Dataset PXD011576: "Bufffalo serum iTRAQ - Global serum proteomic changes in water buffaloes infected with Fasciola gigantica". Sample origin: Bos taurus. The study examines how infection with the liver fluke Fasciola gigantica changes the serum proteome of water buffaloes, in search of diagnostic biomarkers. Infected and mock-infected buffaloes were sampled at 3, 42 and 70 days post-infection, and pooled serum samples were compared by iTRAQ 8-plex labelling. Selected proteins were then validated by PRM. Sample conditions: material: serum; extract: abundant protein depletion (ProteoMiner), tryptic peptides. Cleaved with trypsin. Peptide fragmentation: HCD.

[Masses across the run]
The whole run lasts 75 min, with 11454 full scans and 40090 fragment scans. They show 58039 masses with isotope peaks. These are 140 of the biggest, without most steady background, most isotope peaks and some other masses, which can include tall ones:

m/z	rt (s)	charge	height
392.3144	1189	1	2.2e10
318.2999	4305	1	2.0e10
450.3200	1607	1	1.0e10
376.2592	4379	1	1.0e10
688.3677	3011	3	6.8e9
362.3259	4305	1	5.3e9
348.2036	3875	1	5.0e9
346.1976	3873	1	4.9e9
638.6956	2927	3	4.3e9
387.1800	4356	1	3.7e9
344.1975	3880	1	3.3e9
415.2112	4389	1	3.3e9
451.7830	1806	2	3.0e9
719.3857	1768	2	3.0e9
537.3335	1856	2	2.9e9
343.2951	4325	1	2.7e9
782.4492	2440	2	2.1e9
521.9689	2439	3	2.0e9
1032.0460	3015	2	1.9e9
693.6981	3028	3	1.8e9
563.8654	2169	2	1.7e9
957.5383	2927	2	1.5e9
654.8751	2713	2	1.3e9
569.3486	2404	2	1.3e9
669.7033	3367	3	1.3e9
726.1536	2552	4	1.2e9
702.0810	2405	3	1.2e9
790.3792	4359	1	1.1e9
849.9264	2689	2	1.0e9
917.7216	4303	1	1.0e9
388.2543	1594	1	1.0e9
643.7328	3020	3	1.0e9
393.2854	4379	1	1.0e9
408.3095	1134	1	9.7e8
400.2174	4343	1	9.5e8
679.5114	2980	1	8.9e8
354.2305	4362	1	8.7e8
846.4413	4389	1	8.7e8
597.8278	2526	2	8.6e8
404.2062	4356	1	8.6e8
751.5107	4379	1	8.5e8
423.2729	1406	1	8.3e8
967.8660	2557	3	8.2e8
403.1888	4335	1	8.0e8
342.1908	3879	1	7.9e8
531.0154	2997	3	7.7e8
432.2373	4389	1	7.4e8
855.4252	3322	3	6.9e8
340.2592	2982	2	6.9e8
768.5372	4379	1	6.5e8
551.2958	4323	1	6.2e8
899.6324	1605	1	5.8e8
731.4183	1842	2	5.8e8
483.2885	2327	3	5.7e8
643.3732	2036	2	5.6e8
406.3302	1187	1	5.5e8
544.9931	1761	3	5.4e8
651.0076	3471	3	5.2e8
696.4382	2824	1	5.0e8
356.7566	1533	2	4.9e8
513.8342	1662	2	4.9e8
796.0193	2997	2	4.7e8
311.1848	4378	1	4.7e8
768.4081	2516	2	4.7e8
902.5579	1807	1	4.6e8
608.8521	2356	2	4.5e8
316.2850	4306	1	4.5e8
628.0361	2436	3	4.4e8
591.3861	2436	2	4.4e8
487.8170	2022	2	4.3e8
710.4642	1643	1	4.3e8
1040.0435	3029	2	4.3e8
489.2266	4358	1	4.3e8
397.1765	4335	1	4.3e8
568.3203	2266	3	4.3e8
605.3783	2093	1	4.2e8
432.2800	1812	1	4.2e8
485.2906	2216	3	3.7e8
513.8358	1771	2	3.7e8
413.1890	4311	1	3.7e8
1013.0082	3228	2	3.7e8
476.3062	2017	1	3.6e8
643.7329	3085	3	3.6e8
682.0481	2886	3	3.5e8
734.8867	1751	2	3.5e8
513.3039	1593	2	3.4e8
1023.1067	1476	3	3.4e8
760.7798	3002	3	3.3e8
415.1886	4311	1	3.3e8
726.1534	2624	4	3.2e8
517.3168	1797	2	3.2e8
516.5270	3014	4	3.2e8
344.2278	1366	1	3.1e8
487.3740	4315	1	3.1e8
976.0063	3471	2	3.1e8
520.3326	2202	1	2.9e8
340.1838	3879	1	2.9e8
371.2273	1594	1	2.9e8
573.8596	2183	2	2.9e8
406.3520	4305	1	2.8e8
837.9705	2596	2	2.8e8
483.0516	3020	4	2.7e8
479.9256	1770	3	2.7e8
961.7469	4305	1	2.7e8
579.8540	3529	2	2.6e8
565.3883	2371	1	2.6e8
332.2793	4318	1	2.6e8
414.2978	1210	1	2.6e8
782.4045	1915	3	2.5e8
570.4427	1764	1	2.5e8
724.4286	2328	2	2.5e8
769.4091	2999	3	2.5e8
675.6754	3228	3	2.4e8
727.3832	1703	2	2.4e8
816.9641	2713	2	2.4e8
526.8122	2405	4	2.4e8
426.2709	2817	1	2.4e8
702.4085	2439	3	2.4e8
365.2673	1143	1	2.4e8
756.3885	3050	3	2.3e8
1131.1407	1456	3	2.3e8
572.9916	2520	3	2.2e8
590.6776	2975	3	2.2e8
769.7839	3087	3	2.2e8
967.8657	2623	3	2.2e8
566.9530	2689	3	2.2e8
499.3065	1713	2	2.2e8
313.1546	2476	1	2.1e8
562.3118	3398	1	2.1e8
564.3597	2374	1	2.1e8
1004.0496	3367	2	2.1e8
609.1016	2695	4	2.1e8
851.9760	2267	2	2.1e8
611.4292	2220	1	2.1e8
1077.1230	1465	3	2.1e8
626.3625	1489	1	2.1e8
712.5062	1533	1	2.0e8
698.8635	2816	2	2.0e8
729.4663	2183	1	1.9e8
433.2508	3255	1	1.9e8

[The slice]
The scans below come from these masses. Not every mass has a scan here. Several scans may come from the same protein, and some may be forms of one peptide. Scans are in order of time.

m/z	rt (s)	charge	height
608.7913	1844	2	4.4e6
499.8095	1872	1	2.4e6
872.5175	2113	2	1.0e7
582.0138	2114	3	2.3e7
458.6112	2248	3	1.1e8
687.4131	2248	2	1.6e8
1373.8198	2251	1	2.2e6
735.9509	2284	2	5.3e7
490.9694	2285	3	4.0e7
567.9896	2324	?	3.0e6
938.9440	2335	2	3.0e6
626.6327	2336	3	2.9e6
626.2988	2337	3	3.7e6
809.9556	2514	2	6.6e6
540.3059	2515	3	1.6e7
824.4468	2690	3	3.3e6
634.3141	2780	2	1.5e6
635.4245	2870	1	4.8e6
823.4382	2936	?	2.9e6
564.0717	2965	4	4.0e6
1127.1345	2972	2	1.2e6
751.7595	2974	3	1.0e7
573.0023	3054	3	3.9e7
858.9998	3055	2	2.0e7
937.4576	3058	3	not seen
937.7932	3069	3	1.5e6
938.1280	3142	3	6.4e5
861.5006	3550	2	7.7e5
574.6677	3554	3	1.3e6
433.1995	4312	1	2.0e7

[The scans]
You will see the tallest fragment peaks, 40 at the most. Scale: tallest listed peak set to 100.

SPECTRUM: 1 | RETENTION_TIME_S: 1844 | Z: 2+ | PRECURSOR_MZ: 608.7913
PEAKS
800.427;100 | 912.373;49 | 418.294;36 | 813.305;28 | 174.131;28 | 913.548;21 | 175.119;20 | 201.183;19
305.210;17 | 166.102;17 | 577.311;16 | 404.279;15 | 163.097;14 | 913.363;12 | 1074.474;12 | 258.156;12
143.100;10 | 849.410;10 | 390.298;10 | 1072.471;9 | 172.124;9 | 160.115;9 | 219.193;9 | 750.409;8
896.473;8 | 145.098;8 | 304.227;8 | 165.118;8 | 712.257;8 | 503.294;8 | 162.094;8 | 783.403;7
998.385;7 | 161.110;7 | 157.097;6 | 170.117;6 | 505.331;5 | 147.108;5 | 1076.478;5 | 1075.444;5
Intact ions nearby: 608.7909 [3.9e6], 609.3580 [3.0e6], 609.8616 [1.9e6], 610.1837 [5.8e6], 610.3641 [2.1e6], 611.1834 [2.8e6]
Suggested sequence: [+304.2054]-VTMNMC[+58.0055]R 90%
Peak assignments:
- 175.12: y1
- 305.21: intact tag
- 404.28: b1
- 505.33: b2
- 712.26: y5
- 750.41: b4
- 813.31: y6

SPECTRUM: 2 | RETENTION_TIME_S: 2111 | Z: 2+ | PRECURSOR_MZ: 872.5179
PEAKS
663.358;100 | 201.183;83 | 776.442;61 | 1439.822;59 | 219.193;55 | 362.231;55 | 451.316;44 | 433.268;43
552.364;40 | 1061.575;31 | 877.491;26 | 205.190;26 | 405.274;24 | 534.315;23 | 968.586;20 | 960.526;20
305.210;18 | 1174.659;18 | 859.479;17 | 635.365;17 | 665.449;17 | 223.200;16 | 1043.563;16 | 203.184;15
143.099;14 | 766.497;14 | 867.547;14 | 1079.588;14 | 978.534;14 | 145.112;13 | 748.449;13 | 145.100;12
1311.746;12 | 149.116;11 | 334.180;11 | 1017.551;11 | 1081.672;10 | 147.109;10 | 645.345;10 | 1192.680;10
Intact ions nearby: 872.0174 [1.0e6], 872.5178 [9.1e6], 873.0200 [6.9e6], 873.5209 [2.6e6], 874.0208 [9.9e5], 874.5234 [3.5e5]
Suggested sequence: [+304.2054]-GATEITTTITK[+304.2054] 99%
Peak assignments:
- 305.21: intact tag
- 362.23: b1
- 405.27: a2
- 433.27: b2
- 451.32: y1
- 534.32: b3
- 552.36: y2
- 635.37: a4
- 645.35: b4-H2O
- 663.36: b4
- 665.45: y3
- 748.45: a5
- 766.50: y4
- 776.44: b5
- 859.48: b6-H2O
- 867.55: y5
- 877.49: b6
- 960.53: b7-H2O
- 968.59: y6
- 978.53: b7
- 1061.58: b8-H2O
- 1079.59: b8
- 1081.67: y7
- 1174.66: b9-H2O
- 1192.68: b9
- 1311.75: y9

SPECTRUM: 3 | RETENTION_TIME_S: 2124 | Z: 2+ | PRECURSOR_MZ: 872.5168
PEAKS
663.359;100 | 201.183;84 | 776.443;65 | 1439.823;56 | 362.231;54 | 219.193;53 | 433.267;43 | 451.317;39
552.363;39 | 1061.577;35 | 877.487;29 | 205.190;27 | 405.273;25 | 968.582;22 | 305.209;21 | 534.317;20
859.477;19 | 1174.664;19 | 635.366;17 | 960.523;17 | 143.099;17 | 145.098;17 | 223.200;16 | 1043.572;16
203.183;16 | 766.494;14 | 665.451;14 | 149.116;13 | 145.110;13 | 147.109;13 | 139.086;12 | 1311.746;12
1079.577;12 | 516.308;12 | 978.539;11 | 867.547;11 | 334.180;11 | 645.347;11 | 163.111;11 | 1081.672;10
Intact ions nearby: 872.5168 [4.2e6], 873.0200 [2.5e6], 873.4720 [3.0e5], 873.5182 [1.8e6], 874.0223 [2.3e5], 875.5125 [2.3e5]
The same precursor as scan 2 and at about the same time. Shared peaks include that scan's y1, y2, y3, y4, y5, y6, y7 and y9.
Suggested sequence: [+304.2054]-GATEITTTITK[+304.2054] 99%
Peak assignments:
- 305.21: intact tag
- 362.23: b1
- 405.27: a2
- 433.27: b2
- 451.32: y1
- 516.31: b3-H2O
- 534.32: b3
- 552.36: y2
- 635.37: a4
- 645.35: b4-H2O
- 663.36: b4
- 665.45: y3
- 766.49: y4
- 776.44: b5
- 859.48: b6-H2O
- 867.55: y5
- 877.49: b6
- 960.52: b7-H2O
- 968.58: y6
- 978.54: b7
- 1061.58: b8-H2O
- 1079.58: b8
- 1081.67: y7
- 1174.66: b9-H2O
- 1311.75: y9

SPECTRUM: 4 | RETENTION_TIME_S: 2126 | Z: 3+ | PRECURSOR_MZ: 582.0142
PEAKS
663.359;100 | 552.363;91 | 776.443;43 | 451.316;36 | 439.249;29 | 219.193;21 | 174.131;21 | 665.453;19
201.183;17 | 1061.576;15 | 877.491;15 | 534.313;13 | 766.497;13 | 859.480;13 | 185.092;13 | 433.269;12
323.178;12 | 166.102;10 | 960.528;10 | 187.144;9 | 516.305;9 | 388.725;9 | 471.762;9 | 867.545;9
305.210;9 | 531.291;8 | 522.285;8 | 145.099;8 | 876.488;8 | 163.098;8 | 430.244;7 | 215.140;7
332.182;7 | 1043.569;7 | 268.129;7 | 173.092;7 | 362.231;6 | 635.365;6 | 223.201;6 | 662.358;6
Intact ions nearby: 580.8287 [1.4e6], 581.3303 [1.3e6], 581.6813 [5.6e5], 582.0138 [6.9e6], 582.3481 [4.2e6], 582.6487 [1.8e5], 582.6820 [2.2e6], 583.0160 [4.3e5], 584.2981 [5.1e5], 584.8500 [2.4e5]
The same neutral mass as scan 2, at another charge and at about the same time. Recurring here: scan 2's b4, b5, b6, y1, y2, y3, y4 and y5.
Suggested sequence: [+304.2054]-GATEITTTITK[+304.2054] 99%
Peak assignments:
- 173.09: internal-AT
- 187.14: internal-IT-CO
- 215.14: internal-IT
- 305.21: intact tag
- 362.23: b1
- 433.27: b2
- 451.32: y1
- 516.31: b3-H2O
- 534.31: b3
- 552.36: y2
- 635.37: a4
- 663.36: b4
- 665.45: y3
- 766.50: y4
- 776.44: b5
- 859.48: b6-H2O
- 867.55: y5
- 877.49: b6
- 960.53: b7-H2O
- 1061.58: b8-H2O

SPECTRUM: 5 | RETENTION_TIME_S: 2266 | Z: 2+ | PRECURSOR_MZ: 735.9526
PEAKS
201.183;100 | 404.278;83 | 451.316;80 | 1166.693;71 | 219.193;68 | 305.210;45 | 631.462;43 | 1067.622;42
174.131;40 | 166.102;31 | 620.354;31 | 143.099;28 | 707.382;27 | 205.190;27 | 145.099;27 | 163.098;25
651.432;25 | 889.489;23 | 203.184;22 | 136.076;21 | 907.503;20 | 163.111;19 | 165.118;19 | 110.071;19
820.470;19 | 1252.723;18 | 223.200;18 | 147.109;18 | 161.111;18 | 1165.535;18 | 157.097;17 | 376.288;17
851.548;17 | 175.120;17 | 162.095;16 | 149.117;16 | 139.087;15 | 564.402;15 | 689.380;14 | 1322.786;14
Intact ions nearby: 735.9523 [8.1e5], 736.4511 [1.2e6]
Suggested sequence: [+304.2054]-VSESLSLK[+304.2054] 99%
Peak assignments:
- 305.21: intact tag
- 376.29: a1
- 404.28: b1
- 451.32: y1
- 564.40: y2
- 620.35: b3
- 651.43: y3
- 689.38: b4-H2O
- 707.38: b4
- 820.47: b5
- 851.55: y5
- 889.49: b6-H2O
- 907.50: b6
- 1067.62: y7

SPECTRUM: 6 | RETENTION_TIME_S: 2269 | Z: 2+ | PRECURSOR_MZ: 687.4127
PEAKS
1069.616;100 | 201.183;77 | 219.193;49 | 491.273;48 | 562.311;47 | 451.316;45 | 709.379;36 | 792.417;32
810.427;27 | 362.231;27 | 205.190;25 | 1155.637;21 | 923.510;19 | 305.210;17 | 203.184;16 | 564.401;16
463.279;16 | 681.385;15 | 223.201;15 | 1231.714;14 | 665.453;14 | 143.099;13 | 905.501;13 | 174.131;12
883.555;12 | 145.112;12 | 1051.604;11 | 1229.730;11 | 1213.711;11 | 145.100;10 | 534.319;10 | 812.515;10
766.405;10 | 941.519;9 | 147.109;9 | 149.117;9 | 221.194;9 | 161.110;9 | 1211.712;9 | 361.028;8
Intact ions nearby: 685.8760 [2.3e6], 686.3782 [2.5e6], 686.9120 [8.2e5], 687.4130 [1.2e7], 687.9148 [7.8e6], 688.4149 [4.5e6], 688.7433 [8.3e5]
Suggested sequence: [+304.2054]-GEAFTLK[+304.2054] 99%
Peak assignments:
- 305.21: intact tag
- 362.23: b1
- 451.32: y1
- 463.28: a2
- 491.27: b2
- 534.32: a3
- 562.31: b3
- 564.40: y2
- 665.45: y3
- 681.39: a4
- 709.38: b4
- 792.42: b5-H2O
- 810.43: b5
- 812.52: y4
- 883.56: y5
- 905.50: b6-H2O
- 923.51: b6

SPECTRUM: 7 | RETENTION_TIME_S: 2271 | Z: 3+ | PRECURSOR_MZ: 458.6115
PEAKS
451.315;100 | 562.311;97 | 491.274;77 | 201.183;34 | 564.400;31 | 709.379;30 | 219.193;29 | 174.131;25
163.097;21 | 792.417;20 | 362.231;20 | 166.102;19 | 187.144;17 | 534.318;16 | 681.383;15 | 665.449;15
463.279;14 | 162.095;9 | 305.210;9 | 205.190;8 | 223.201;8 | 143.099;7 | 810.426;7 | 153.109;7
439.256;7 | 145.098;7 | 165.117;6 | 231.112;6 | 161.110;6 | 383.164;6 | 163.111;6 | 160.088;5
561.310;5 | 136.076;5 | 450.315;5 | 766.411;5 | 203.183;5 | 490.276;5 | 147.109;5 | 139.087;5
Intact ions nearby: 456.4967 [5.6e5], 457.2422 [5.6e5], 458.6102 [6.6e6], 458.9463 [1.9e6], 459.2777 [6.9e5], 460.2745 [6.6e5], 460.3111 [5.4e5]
The same neutral mass as scan 6, at another charge and at about the same time. Recurring here: scan 6's b1, b2, b3, b4, b5, y1, y2 and y3.
Suggested sequence: [+304.2054]-GEAFTLK[+304.2054] 99%
Peak assignments:
- 305.21: intact tag
- 362.23: b1
- 451.32: y1
- 463.28: a2
- 491.27: b2
- 534.32: a3
- 562.31: b3
- 564.40: y2
- 665.45: y3
- 681.38: a4
- 709.38: b4
- 792.42: b5-H2O
- 810.43: b5

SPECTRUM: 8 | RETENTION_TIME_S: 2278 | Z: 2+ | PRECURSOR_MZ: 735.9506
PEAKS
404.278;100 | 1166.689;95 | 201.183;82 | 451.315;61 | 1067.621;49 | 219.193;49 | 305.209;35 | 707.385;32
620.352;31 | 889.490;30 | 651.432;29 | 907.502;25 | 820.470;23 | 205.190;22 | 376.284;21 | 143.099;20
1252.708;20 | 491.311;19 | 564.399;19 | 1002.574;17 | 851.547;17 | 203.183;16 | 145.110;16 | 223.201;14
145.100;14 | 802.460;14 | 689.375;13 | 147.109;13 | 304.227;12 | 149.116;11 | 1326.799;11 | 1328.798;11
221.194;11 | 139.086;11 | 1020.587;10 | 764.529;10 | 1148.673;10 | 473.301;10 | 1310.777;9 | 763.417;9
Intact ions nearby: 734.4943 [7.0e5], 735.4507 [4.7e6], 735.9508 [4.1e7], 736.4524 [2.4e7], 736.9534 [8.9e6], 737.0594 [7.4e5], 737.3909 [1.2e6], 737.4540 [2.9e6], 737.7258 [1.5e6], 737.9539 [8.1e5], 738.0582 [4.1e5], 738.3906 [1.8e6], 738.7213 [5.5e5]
Same precursor as scan 5 and at about the same time. The peaks in common include scan 5's b4, b5, b6, y1, y2, y3, y5 and y7.
Suggested sequence: [+304.2054]-VSESLSLK[+304.2054] 99%
Peak assignments:
- 305.21: intact tag
- 376.28: a1
- 404.28: b1
- 451.32: y1
- 473.30: b2-H2O
- 491.31: b2
- 564.40: y2
- 620.35: b3
- 651.43: y3
- 689.38: b4-H2O
- 707.39: b4
- 802.46: b5-H2O
- 820.47: b5
- 851.55: y5
- 889.49: b6-H2O
- 907.50: b6
- 1002.57: b7-H2O
- 1020.59: b7
- 1067.62: y7

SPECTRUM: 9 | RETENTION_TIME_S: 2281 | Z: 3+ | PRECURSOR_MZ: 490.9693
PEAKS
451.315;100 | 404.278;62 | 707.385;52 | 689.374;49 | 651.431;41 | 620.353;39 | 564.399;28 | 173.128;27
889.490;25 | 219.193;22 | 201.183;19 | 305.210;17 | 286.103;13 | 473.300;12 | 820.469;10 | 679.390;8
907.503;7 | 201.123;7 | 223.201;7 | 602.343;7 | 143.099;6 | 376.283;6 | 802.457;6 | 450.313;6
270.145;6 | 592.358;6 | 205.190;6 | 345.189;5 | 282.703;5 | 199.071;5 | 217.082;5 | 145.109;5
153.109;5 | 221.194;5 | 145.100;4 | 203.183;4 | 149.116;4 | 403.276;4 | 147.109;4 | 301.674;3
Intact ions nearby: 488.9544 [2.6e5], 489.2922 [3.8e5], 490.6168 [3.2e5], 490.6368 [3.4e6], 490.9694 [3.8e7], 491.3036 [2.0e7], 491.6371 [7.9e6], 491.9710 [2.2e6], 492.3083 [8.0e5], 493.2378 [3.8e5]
The same neutral mass as scan 8, at another charge and at about the same time. Shared peaks include that scan's b1, b3, b4, b5, b6, y1, y2 and y3.
Suggested sequence: [+304.2054]-VSESLSLK[+304.2054] 99%
Peak assignments:
- 173.13: internal-SL-CO
- 199.07: internal-SE-H2O
- 201.12: internal-SL
- 217.08: internal-SE
- 282.70: y2(2+)
- 305.21: intact tag
- 376.28: a1
- 404.28: b1
- 451.32: y1
- 473.30: b2-H2O
- 564.40: y2
- 592.36: a3
- 602.34: b3-H2O
- 620.35: b3
- 651.43: y3
- 679.39: a4
- 689.37: b4-H2O
- 707.39: b4
- 802.46: b5-H2O
- 820.47: b5
- 889.49: b6-H2O
- 907.50: b6

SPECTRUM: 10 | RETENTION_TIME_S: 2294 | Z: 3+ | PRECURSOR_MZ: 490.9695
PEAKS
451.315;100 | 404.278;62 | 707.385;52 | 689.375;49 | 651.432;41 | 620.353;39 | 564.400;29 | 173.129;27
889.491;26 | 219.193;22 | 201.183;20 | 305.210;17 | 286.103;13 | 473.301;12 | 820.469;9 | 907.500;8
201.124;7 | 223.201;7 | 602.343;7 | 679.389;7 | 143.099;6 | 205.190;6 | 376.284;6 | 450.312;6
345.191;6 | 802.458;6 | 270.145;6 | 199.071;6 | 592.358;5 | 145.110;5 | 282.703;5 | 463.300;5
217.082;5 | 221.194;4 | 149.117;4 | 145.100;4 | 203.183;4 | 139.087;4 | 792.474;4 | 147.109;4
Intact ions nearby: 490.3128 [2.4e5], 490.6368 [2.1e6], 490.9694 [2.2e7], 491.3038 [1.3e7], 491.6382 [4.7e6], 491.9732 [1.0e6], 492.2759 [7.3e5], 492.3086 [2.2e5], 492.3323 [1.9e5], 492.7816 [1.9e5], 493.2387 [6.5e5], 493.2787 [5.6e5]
The same neutral mass as scan 8, at another charge and at about the same time. Recurring here: scan 8's b1, b3, b4, b5, b6, y1, y2 and y3.
Suggested sequence: [+304.2054]-VSESLSLK[+304.2054] 99%
Peak assignments:
- 173.13: internal-SL-CO
- 199.07: internal-SE-H2O
- 201.12: internal-SL
- 217.08: internal-SE
- 282.70: y2(2+)
- 305.21: intact tag
- 376.28: a1
- 404.28: b1
- 451.32: y1
- 473.30: b2-H2O
- 564.40: y2
- 592.36: a3
- 602.34: b3-H2O
- 620.35: b3
- 651.43: y3
- 679.39: a4
- 689.38: b4-H2O
- 707.39: b4
- 792.47: a5
- 802.46: b5-H2O
- 820.47: b5
- 889.49: b6-H2O
- 907.50: b6

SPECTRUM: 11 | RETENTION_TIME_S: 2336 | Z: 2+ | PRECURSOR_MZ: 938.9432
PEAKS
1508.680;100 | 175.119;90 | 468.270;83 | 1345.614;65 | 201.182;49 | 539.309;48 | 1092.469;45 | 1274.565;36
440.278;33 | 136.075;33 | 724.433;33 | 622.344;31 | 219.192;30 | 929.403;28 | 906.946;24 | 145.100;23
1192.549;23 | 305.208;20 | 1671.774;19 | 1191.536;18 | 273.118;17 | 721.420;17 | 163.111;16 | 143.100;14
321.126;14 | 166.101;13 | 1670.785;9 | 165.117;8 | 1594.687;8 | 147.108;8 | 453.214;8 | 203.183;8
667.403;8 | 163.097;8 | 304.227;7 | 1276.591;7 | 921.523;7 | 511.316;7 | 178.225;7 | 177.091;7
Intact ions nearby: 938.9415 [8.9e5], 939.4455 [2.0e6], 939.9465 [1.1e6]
Suggested sequence: [+304.2054]-YAM[+15.9949]VYGYNAAYDR 99%
Peak assignments:
- 136.08: Y immonium
- 175.12: y1
- 273.12: y2-NH3
- 440.28: a1
- 453.21: y3
- 468.27: b1
- 511.32: a2
- 539.31: b2
- 622.34: b3-CH4SO
- 906.95: precursor-CH4SO(2+)
- 929.40: y8
- 1092.47: y9
- 1191.54: y10
- 1192.55: y10 13C
- 1274.57: y11-CH4SO
- 1345.61: y12-CH4SO

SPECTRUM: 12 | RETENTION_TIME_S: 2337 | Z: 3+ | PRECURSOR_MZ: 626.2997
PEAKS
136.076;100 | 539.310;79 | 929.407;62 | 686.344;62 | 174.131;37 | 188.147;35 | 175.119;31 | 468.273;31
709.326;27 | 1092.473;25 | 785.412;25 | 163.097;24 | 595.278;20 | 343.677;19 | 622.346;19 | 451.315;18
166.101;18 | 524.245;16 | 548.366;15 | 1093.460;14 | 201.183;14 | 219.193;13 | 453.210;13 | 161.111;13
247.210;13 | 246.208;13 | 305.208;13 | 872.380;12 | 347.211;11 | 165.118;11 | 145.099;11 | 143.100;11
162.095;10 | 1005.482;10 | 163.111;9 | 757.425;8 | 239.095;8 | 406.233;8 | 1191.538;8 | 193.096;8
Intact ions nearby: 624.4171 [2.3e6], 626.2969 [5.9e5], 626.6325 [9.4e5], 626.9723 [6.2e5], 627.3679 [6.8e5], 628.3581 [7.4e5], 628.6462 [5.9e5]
Same neutral mass as scan 11, at another charge and at about the same time. Recurring here: that scan's b1, b2, y1, y3, y8, y9 and y10.
Suggested sequence: [+304.2054]-YAM[+15.9949]VYGYNAAYDR 99%
Peak assignments:
- 136.08: Y immonium
- 175.12: y1
- 453.21: y3
- 468.27: b1
- 524.25: y4
- 539.31: b2
- 595.28: y5
- 622.35: b3-CH4SO
- 686.34: b3
- 709.33: y6
- 785.41: b4
- 872.38: y7
- 929.41: y8
- 1005.48: b6
- 1092.47: y9
- 1191.54: y10

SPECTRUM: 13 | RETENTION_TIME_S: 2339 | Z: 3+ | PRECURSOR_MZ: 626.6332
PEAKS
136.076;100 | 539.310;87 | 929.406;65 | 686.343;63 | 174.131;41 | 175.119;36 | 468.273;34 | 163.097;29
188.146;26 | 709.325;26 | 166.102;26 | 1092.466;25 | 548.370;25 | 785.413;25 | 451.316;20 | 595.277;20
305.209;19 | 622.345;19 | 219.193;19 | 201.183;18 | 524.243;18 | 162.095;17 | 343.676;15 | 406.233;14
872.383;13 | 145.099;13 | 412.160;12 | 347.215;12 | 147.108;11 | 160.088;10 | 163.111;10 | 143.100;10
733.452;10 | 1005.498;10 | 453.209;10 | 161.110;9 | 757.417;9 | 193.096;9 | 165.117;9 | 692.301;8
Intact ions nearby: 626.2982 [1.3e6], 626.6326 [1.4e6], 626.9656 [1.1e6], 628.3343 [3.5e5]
Suggested sequence: [+304.2054]-YAM[+15.9949]VYGYNAAYDR with an M+1 precursor 99%
Peak assignments:
- 136.08: Y immonium
- 175.12: y1
- 305.21: intact tag
- 453.21: y3
- 468.27: b1
- 524.24: y4
- 539.31: b2
- 595.28: y5
- 622.35: b3-CH4SO
- 686.34: b3
- 692.30: y6-NH3
- 709.33: y6
- 757.42: a4
- 785.41: b4
- 872.38: y7
- 929.41: y8
- 1005.50: b6
- 1092.47: y9

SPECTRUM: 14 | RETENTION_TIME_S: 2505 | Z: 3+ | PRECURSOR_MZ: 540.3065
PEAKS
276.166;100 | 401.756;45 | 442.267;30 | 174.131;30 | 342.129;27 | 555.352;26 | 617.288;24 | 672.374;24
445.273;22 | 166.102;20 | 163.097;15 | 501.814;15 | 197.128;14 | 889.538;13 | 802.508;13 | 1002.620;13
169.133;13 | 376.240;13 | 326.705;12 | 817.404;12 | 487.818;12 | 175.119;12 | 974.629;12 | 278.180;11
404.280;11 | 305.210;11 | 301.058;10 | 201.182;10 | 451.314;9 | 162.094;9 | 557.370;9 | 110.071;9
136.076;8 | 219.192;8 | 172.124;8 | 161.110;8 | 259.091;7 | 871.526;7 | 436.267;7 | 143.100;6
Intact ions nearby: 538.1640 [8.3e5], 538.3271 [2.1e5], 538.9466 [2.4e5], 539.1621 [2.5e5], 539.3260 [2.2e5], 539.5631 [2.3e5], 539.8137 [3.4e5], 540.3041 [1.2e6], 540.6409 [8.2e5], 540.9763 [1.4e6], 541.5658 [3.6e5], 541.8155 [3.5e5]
Suggested sequence: [+304.2054]-RLLDSLPEDTR 99%
Peak assignments:
- 175.12: y1
- 276.17: y2
- 305.21: intact tag
- 342.13: internal-PED
- 401.76: b4(2+)
- 436.27: b5-H2O(2+)
- 445.27: b5(2+)
- 501.81: b6(2+)
- 557.37: b2-NH3
- 617.29: y5
- 672.37: b9(2+)
- 802.51: b4
- 817.40: y7
- 871.53: b5-H2O
- 889.54: b5
- 974.63: a6
- 1002.62: b6

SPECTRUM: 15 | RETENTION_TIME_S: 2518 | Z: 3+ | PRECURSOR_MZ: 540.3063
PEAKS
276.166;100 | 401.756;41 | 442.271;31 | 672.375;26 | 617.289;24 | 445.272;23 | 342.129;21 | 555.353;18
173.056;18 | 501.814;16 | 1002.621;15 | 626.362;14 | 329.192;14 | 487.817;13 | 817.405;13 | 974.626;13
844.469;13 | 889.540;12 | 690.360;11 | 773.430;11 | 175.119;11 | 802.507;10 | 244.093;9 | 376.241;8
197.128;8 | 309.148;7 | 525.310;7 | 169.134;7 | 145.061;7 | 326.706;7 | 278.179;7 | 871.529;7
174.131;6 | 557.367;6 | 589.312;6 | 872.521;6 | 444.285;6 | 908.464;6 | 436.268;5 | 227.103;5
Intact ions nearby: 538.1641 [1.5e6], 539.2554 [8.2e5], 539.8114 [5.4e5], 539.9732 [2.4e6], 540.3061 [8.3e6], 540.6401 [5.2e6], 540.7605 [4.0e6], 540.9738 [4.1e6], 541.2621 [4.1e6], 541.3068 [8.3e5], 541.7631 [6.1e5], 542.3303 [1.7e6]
Same precursor as scan 14 and at about the same time. The peaks in common include scan 14's b5(2+), b6, b6(2+), b9(2+), y1, y2, y5 and y7.
Suggested sequence: [+304.2054]-RLLDSLPEDTR 99%
Peak assignments:
- 175.12: y1
- 227.10: internal-PE
- 276.17: y2
- 309.15: y5(2+)
- 342.13: internal-PED
- 401.76: b4(2+)
- 436.27: b5-H2O(2+)
- 445.27: b5(2+)
- 501.81: b6(2+)
- 557.37: b2-NH3
- 617.29: y5
- 672.38: b9(2+)
- 802.51: b4
- 817.41: y7
- 871.53: b5-H2O
- 872.52: b5-NH3
- 889.54: b5
- 974.63: a6
- 1002.62: b6

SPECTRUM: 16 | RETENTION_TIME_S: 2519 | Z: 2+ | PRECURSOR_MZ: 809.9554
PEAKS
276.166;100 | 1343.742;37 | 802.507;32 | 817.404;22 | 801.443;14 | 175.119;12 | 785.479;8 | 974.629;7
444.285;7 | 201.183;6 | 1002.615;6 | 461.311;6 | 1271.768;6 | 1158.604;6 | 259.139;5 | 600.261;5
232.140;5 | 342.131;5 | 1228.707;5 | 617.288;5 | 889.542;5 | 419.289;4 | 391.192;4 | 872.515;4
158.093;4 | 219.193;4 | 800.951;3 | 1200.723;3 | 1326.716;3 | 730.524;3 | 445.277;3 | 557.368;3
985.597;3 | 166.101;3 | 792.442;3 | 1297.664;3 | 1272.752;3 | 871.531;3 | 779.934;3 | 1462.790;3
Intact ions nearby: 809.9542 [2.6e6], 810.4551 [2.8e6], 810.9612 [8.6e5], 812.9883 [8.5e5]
The same neutral mass as scan 15, in a different charge state and at about the same time. Shared peaks include scan 15's b4, b5, b5(2+), b6, y1, y2, y5 and y7.
Suggested sequence: [+304.2054]-RLLDSLPEDTR 99%
Peak assignments:
- 158.09: y1-NH3
- 175.12: y1
- 259.14: y2-NH3
- 276.17: y2
- 342.13: internal-PED
- 391.19: y3
- 445.28: b5(2+)
- 461.31: b1
- 557.37: b2-NH3
- 600.26: y5-NH3
- 617.29: y5
- 785.48: b4-NH3
- 800.95: precursor-H2O(2+)
- 801.44: precursor-NH3(2+)
- 802.51: b4
- 817.40: y7
- 871.53: b5-H2O
- 872.52: b5-NH3
- 889.54: b5
- 974.63: a6
- 985.60: b6-NH3
- 1002.62: b6
- 1158.60: y10
- 1200.72: a8
- 1228.71: b8
- 1326.72: b9-NH3
- 1343.74: b9

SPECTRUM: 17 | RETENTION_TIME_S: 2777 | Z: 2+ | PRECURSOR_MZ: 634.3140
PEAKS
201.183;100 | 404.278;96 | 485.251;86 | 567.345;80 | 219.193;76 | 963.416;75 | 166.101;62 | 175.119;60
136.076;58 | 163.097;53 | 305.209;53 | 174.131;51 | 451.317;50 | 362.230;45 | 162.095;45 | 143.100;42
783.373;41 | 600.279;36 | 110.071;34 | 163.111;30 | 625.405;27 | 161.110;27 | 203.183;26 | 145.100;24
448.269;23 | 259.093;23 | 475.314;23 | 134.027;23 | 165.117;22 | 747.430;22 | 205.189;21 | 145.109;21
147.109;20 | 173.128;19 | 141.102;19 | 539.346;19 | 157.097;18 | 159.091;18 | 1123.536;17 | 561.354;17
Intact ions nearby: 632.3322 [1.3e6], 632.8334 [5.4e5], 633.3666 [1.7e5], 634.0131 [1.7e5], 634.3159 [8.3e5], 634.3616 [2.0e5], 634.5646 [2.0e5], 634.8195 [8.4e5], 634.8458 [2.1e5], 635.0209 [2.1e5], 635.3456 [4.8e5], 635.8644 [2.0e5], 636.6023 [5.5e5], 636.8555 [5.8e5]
Suggested sequence: [+304.2054]-TFDDYFR 90%
Peak assignments:
- 136.08: Y immonium
- 175.12: y1
- 485.25: y3
- 600.28: y4
- 783.37: b4

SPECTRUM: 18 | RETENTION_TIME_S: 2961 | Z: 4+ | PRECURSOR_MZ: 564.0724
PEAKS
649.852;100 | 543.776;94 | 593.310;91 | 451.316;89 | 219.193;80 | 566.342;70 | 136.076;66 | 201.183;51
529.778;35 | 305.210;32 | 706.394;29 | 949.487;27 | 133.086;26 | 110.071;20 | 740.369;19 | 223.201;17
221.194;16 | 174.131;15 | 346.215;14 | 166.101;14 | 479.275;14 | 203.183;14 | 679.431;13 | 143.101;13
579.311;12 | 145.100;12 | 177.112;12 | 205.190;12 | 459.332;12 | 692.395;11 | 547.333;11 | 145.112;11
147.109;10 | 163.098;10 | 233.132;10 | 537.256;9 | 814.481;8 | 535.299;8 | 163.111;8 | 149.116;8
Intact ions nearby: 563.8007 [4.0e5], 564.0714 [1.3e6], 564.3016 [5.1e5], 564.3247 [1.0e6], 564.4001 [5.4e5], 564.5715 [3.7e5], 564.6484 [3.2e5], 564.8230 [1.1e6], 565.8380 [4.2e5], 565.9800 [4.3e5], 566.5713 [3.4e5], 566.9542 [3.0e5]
Suggested sequence: [+304.2054]-TEVSNNHVLIYLDK[+304.2054] 99%
Peak assignments:
- 110.07: H immonium
- 136.08: Y immonium
- 305.21: intact tag
- 451.32: y1
- 535.30: b2
- 543.78: b7(2+)
- 566.34: y2
- 593.31: b8(2+)
- 649.85: b9(2+)
- 679.43: y3
- 706.39: b10(2+)
- 949.49: b6

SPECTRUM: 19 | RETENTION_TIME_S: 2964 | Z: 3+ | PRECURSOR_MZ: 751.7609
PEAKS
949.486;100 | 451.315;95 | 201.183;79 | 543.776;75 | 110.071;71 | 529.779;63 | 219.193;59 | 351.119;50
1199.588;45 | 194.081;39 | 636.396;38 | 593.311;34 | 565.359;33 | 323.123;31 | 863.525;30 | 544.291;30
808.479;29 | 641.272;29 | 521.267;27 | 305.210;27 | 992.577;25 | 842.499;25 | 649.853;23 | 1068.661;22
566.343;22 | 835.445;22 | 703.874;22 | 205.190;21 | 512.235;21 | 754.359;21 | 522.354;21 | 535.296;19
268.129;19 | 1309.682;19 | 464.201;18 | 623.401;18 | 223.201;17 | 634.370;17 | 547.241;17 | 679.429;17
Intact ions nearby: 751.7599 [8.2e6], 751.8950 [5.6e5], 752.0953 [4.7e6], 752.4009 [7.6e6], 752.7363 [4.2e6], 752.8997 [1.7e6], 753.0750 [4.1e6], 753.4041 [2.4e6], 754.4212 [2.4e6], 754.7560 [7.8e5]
Same neutral mass as scan 18, at another charge and at about the same time. The peaks in common include that scan's b2, b6, b7(2+), b8(2+), b9(2+), y1, y2 and y3.
Suggested sequence: [+304.2054]-TEVSNNHVLIYLDK[+304.2054] 99%
Peak assignments:
- 110.07: H immonium
- 305.21: intact tag
- 451.32: y1
- 535.30: b2
- 543.78: b7(2+)
- 566.34: y2
- 593.31: b8(2+)
- 634.37: b3
- 649.85: b9(2+)
- 679.43: y3
- 835.45: b5
- 842.50: y4
- 949.49: b6
- 1068.66: y6

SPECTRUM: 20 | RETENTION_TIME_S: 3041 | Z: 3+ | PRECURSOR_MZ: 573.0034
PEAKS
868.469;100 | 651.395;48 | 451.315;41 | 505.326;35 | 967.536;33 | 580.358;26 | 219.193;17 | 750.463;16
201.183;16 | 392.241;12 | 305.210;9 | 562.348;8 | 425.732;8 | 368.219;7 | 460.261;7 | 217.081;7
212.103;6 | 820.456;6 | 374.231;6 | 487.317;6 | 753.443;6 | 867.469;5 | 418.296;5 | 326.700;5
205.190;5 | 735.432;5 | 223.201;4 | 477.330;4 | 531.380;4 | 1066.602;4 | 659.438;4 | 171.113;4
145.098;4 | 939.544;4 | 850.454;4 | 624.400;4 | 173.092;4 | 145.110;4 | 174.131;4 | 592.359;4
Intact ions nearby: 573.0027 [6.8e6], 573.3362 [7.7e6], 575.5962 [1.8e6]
Suggested sequence: [+304.2054]-SLFTDVVAEK[+304.2054] 99%
Peak assignments:
- 171.11: internal-VA
- 217.08: internal-TD
- 305.21: intact tag
- 392.24: b1
- 451.32: y1
- 477.33: a2
- 487.32: b2-H2O
- 505.33: b2
- 562.35: y2-H2O
- 580.36: y2
- 624.40: a3
- 651.40: y3
- 735.43: b4-H2O
- 750.46: y4
- 753.44: b4
- 850.45: b5-H2O
- 868.47: b5
- 939.54: a6
- 967.54: b6
- 1066.60: b7

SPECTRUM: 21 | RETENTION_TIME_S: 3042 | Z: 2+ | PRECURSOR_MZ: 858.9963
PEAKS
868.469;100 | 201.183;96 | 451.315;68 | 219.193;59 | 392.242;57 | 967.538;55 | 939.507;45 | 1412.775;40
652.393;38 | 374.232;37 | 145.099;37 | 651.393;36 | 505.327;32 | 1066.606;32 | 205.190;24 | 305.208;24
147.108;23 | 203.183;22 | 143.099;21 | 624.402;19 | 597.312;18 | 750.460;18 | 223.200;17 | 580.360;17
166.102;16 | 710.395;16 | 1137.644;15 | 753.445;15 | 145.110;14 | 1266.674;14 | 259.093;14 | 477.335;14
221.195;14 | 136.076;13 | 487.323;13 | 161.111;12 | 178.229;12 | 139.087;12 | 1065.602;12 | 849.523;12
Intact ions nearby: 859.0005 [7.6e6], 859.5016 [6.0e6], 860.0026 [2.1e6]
The same neutral mass as scan 20, at another charge and at about the same time. Recurring here: scan 20's b4, b5, b6, b7, y1, y2, y3 and y4.
Suggested sequence: [+304.2054]-SLFTDVVAEK[+304.2054] 99%
Peak assignments:
- 305.21: intact tag
- 392.24: b1
- 451.32: y1
- 477.34: a2
- 487.32: b2-H2O
- 505.33: b2
- 580.36: y2
- 624.40: a3
- 651.39: y3
- 652.39: b3
- 750.46: y4
- 753.45: b4
- 849.52: y5
- 868.47: b5
- 967.54: b6
- 1065.60: y7
- 1066.61: b7
- 1137.64: b8
- 1266.67: b9

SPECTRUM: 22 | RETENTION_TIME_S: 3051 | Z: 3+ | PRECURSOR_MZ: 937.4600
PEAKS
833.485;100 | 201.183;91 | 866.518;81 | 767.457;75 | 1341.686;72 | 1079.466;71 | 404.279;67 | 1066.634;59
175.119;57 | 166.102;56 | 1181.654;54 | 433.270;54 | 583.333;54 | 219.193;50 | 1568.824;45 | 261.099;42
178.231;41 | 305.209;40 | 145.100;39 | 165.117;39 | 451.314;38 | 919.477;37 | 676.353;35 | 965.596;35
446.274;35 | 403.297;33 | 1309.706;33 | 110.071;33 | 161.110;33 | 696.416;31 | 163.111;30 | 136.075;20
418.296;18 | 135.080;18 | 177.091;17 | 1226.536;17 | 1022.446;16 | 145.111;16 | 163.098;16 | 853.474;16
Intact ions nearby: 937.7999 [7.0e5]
Suggested sequence: [+304.2054]-QQN[+0.9840]C[+58.0055]QGGFSSTQDTVVALHALSR 75%; alternatively [+304.2054]-QQ[+0.9840]NC[+58.0055]QGGFSSTQDTVVALHALSR 15%
Peak assignments (best match):
- 110.07: H immonium
- 175.12: y1
- 433.27: b1
- 446.27: y4
- 583.33: y5
- 676.35: b3
- 696.42: y6
- 767.46: y7
- 866.52: y8
- 965.60: y9
- 1022.45: b6
- 1066.63: y10
- 1079.47: b7
- 1181.65: y11
- 1226.54: b8
- 1309.71: y12

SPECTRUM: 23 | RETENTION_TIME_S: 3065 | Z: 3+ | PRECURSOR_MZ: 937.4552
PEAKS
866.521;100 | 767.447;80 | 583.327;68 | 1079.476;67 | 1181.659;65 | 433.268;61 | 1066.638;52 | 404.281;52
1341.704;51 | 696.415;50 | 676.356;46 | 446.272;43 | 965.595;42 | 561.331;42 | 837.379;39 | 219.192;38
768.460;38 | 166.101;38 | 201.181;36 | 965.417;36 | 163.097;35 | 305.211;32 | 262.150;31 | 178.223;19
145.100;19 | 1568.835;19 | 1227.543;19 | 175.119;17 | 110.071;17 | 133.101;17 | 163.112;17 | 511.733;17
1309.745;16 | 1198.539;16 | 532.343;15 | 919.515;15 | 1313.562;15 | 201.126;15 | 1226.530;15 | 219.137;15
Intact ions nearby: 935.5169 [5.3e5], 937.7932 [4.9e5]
Suggested sequence: [+304.2054]-QQN[+0.9840]C[+58.0055]QGGFSSTQDTVVALHALSR 90%
Peak assignments:
- 110.07: H immonium
- 175.12: y1
- 262.15: y2
- 305.21: intact tag
- 433.27: b1
- 446.27: y4
- 561.33: b2
- 583.33: y5
- 676.36: b3
- 696.42: y6
- 767.45: y7
- 837.38: b4
- 866.52: y8
- 965.42: b5
- 965.60: y9
- 1066.64: y10
- 1079.48: b7
- 1181.66: y11
- 1198.54: a8
- 1226.53: b8
- 1227.54: b8 13C
- 1309.75: y12
- 1313.56: b9

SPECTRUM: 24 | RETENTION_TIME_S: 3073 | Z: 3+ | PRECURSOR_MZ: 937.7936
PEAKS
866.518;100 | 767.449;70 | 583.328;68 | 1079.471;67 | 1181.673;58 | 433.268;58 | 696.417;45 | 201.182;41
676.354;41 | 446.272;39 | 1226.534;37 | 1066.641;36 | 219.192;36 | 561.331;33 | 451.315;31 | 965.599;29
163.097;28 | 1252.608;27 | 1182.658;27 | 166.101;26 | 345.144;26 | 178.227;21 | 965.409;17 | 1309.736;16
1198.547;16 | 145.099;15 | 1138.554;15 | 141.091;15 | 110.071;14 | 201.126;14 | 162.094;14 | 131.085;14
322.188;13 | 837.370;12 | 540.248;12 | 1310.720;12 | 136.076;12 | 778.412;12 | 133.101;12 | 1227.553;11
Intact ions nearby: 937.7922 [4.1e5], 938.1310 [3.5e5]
Suggested sequence: [+304.2054]-QQN[+0.9840]C[+58.0055]QGGFSSTQDTVVALHALSR with an M+1 precursor 90%
Peak assignments:
- 110.07: H immonium
- 322.19: internal-ALH
- 433.27: b1
- 446.27: y4
- 561.33: b2
- 583.33: y5
- 676.35: b3
- 696.42: y6
- 767.45: y7
- 837.37: b4
- 866.52: y8
- 965.60: y9
- 1066.64: y10
- 1079.47: b7
- 1181.67: y11
- 1198.55: a8
- 1226.53: b8
- 1309.74: y12

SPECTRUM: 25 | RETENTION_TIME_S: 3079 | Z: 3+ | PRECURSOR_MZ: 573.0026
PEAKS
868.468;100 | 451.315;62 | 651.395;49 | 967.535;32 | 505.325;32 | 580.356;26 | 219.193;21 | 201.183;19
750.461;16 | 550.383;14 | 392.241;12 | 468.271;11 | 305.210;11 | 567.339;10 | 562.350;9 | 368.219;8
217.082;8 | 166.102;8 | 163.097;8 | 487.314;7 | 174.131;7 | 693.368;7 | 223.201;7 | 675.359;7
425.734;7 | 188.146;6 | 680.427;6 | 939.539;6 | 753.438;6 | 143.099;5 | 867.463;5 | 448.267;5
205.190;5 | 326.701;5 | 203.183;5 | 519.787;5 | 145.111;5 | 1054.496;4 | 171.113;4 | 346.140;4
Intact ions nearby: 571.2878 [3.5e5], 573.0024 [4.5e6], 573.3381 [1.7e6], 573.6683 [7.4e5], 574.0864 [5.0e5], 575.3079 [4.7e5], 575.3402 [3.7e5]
The same precursor as scan 20. Shared peaks include that scan's b2, b4, b5, b6, y1, y2, y3 and y4.
Suggested sequence: [+304.2054]-SLFTDVVAEK[+304.2054] 99%
Peak assignments:
- 171.11: internal-VA
- 217.08: internal-TD
- 305.21: intact tag
- 392.24: b1
- 451.32: y1
- 487.31: b2-H2O
- 505.33: b2
- 562.35: y2-H2O
- 580.36: y2
- 651.40: y3
- 750.46: y4
- 753.44: b4
- 868.47: b5
- 939.54: a6
- 967.54: b6

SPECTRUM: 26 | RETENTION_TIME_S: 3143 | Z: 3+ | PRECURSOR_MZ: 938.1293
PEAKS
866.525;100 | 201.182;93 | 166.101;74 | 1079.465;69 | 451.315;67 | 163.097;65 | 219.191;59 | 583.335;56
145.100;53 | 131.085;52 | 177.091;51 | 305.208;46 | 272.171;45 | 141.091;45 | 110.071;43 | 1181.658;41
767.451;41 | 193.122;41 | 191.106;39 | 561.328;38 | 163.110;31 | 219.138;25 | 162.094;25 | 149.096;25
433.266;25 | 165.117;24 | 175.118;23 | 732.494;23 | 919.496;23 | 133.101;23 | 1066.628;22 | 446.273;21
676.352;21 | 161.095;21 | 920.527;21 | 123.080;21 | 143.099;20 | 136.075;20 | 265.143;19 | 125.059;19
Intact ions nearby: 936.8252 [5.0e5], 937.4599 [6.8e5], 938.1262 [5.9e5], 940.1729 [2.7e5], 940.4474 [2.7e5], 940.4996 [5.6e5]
Suggested sequence: [+304.2054]-QQN[+0.9840]C[+58.0055]QGGFSSTQDTVVALHALSR with an M+2 precursor 85%
Peak assignments:
- 110.07: H immonium
- 175.12: y1
- 433.27: b1
- 446.27: y4
- 561.33: b2
- 583.34: y5
- 676.35: b3
- 767.45: y7
- 866.53: y8
- 1066.63: y10
- 1079.47: b7
- 1181.66: y11

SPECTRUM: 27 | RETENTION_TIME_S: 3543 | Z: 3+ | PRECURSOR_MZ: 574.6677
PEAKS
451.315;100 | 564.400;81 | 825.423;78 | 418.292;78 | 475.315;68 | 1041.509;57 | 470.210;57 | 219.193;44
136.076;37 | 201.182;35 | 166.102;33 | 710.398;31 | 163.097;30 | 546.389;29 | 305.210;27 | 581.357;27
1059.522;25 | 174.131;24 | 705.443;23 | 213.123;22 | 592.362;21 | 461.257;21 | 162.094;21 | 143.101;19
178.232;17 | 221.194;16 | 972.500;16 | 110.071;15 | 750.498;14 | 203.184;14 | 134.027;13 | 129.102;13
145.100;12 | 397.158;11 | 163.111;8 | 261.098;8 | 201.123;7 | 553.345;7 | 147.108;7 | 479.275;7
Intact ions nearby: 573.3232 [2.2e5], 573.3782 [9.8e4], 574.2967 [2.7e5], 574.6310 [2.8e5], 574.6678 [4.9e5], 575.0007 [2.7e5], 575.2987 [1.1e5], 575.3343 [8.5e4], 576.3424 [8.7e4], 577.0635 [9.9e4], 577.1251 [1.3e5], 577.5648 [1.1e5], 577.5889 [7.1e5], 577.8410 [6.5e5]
Suggested sequence: [+304.2054]-LYQ[+0.9840]DFSVLK[+304.2054] 99%
Peak assignments:
- 136.08: Y immonium
- 305.21: intact tag
- 418.29: b1
- 451.32: y1
- 546.39: y2-H2O
- 564.40: y2
- 581.36: b2
- 710.40: b3
- 750.50: y4
- 825.42: b4
- 972.50: b5
- 1041.51: b6-H2O
- 1059.52: b6

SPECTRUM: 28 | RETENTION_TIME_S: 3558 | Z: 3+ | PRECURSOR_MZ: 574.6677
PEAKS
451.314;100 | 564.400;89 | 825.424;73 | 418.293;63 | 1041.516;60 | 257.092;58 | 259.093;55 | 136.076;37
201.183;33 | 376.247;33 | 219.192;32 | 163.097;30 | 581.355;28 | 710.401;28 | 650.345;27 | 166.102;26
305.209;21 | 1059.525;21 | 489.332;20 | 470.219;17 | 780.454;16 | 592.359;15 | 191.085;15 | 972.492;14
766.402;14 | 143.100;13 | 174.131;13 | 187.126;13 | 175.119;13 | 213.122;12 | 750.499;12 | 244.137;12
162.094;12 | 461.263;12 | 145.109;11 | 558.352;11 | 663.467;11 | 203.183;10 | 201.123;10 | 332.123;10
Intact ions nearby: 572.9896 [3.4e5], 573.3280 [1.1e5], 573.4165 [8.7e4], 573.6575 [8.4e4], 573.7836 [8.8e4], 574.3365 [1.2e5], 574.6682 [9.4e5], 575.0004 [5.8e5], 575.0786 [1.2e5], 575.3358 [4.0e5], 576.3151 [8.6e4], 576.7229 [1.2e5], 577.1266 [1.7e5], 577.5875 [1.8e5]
The same precursor as scan 27 and at about the same time. Shared peaks include scan 27's b2, b3, b4, b5, b6, y1, y2 and y4.
Suggested sequence: [+304.2054]-LYQ[+0.9840]DFSVLK[+304.2054] 99%
Peak assignments:
- 136.08: Y immonium
- 305.21: intact tag
- 418.29: b1
- 451.31: y1
- 564.40: y2
- 581.36: b2
- 663.47: y3
- 710.40: b3
- 750.50: y4
- 825.42: b4
- 972.49: b5
- 1041.52: b6-H2O
- 1059.53: b6

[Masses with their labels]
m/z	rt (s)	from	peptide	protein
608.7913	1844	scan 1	[+304.2054]-VTMNMC[+58.0055]R	A2M
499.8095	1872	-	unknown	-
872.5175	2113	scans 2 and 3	[+304.2054]-GATEITTTITK[+304.2054]	A2M
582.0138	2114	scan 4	[+304.2054]-GATEITTTITK[+304.2054]	A2M
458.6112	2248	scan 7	[+304.2054]-GEAFTLK[+304.2054]	A2M
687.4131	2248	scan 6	[+304.2054]-GEAFTLK[+304.2054]	A2M
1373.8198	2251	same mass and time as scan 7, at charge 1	[+304.2054]-GEAFTLK[+304.2054]	A2M
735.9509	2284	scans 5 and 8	[+304.2054]-VSESLSLK[+304.2054]	A2M
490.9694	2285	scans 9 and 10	[+304.2054]-VSESLSLK[+304.2054]	A2M
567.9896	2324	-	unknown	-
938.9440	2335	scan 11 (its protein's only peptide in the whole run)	[+304.2054]-YAM[+15.9949]VYGYNAAYDR	MGP (rests on one peptide)
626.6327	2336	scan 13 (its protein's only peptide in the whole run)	[+304.2054]-YAM[+15.9949]VYGYNAAYDR with an M+1 precursor	MGP (rests on one peptide)
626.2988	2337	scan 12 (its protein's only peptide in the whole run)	[+304.2054]-YAM[+15.9949]VYGYNAAYDR	MGP (rests on one peptide)
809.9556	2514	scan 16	[+304.2054]-RLLDSLPEDTR	Factor XIIa inhibitor (P50448)
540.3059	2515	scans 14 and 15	[+304.2054]-RLLDSLPEDTR	Factor XIIa inhibitor (P50448)
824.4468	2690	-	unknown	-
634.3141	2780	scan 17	[+304.2054]-TFDDYFR	MAN2A1
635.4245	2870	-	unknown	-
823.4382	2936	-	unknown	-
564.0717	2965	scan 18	[+304.2054]-TEVSNNHVLIYLDK[+304.2054]	A2M
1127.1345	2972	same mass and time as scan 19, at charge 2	[+304.2054]-TEVSNNHVLIYLDK[+304.2054]	A2M
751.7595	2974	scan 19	[+304.2054]-TEVSNNHVLIYLDK[+304.2054]	A2M
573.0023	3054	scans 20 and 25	[+304.2054]-SLFTDVVAEK[+304.2054]	A2M
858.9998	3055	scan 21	[+304.2054]-SLFTDVVAEK[+304.2054]	A2M
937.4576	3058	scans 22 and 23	[+304.2054]-QQN[+0.9840]C[+58.0055]QGGFSSTQDTVVALHALSR	A2M
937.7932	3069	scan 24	[+304.2054]-QQN[+0.9840]C[+58.0055]QGGFSSTQDTVVALHALSR with an M+1 precursor	A2M
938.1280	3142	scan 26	[+304.2054]-QQN[+0.9840]C[+58.0055]QGGFSSTQDTVVALHALSR with an M+2 precursor	A2M
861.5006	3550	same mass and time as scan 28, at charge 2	[+304.2054]-LYQ[+0.9840]DFSVLK[+304.2054]	Factor XIIa inhibitor (P50448)
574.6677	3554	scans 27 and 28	[+304.2054]-LYQ[+0.9840]DFSVLK[+304.2054]	Factor XIIa inhibitor (P50448)
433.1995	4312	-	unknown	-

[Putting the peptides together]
- Scans 1, 2, 3, 4, 5, 6, 7, 8, 9, 10, 18, 19, 20, 21, 22, 23, 24, 25 and 26: 7 peptides of Alpha-2-macroglobulin (A2M, Q7SIH1, Bos taurus). These scans cover residues 72-81, 264-270, 339-349, 807-813, 964-971, 1278-1300 and 1444-1457 of its 1510 residues.
- Scans 14, 15, 16, 27 and 28: 2 peptides of Factor XIIa inhibitor (P50448, Bos taurus). These scans cover residues 127-135 and 250-260 of its 468 residues.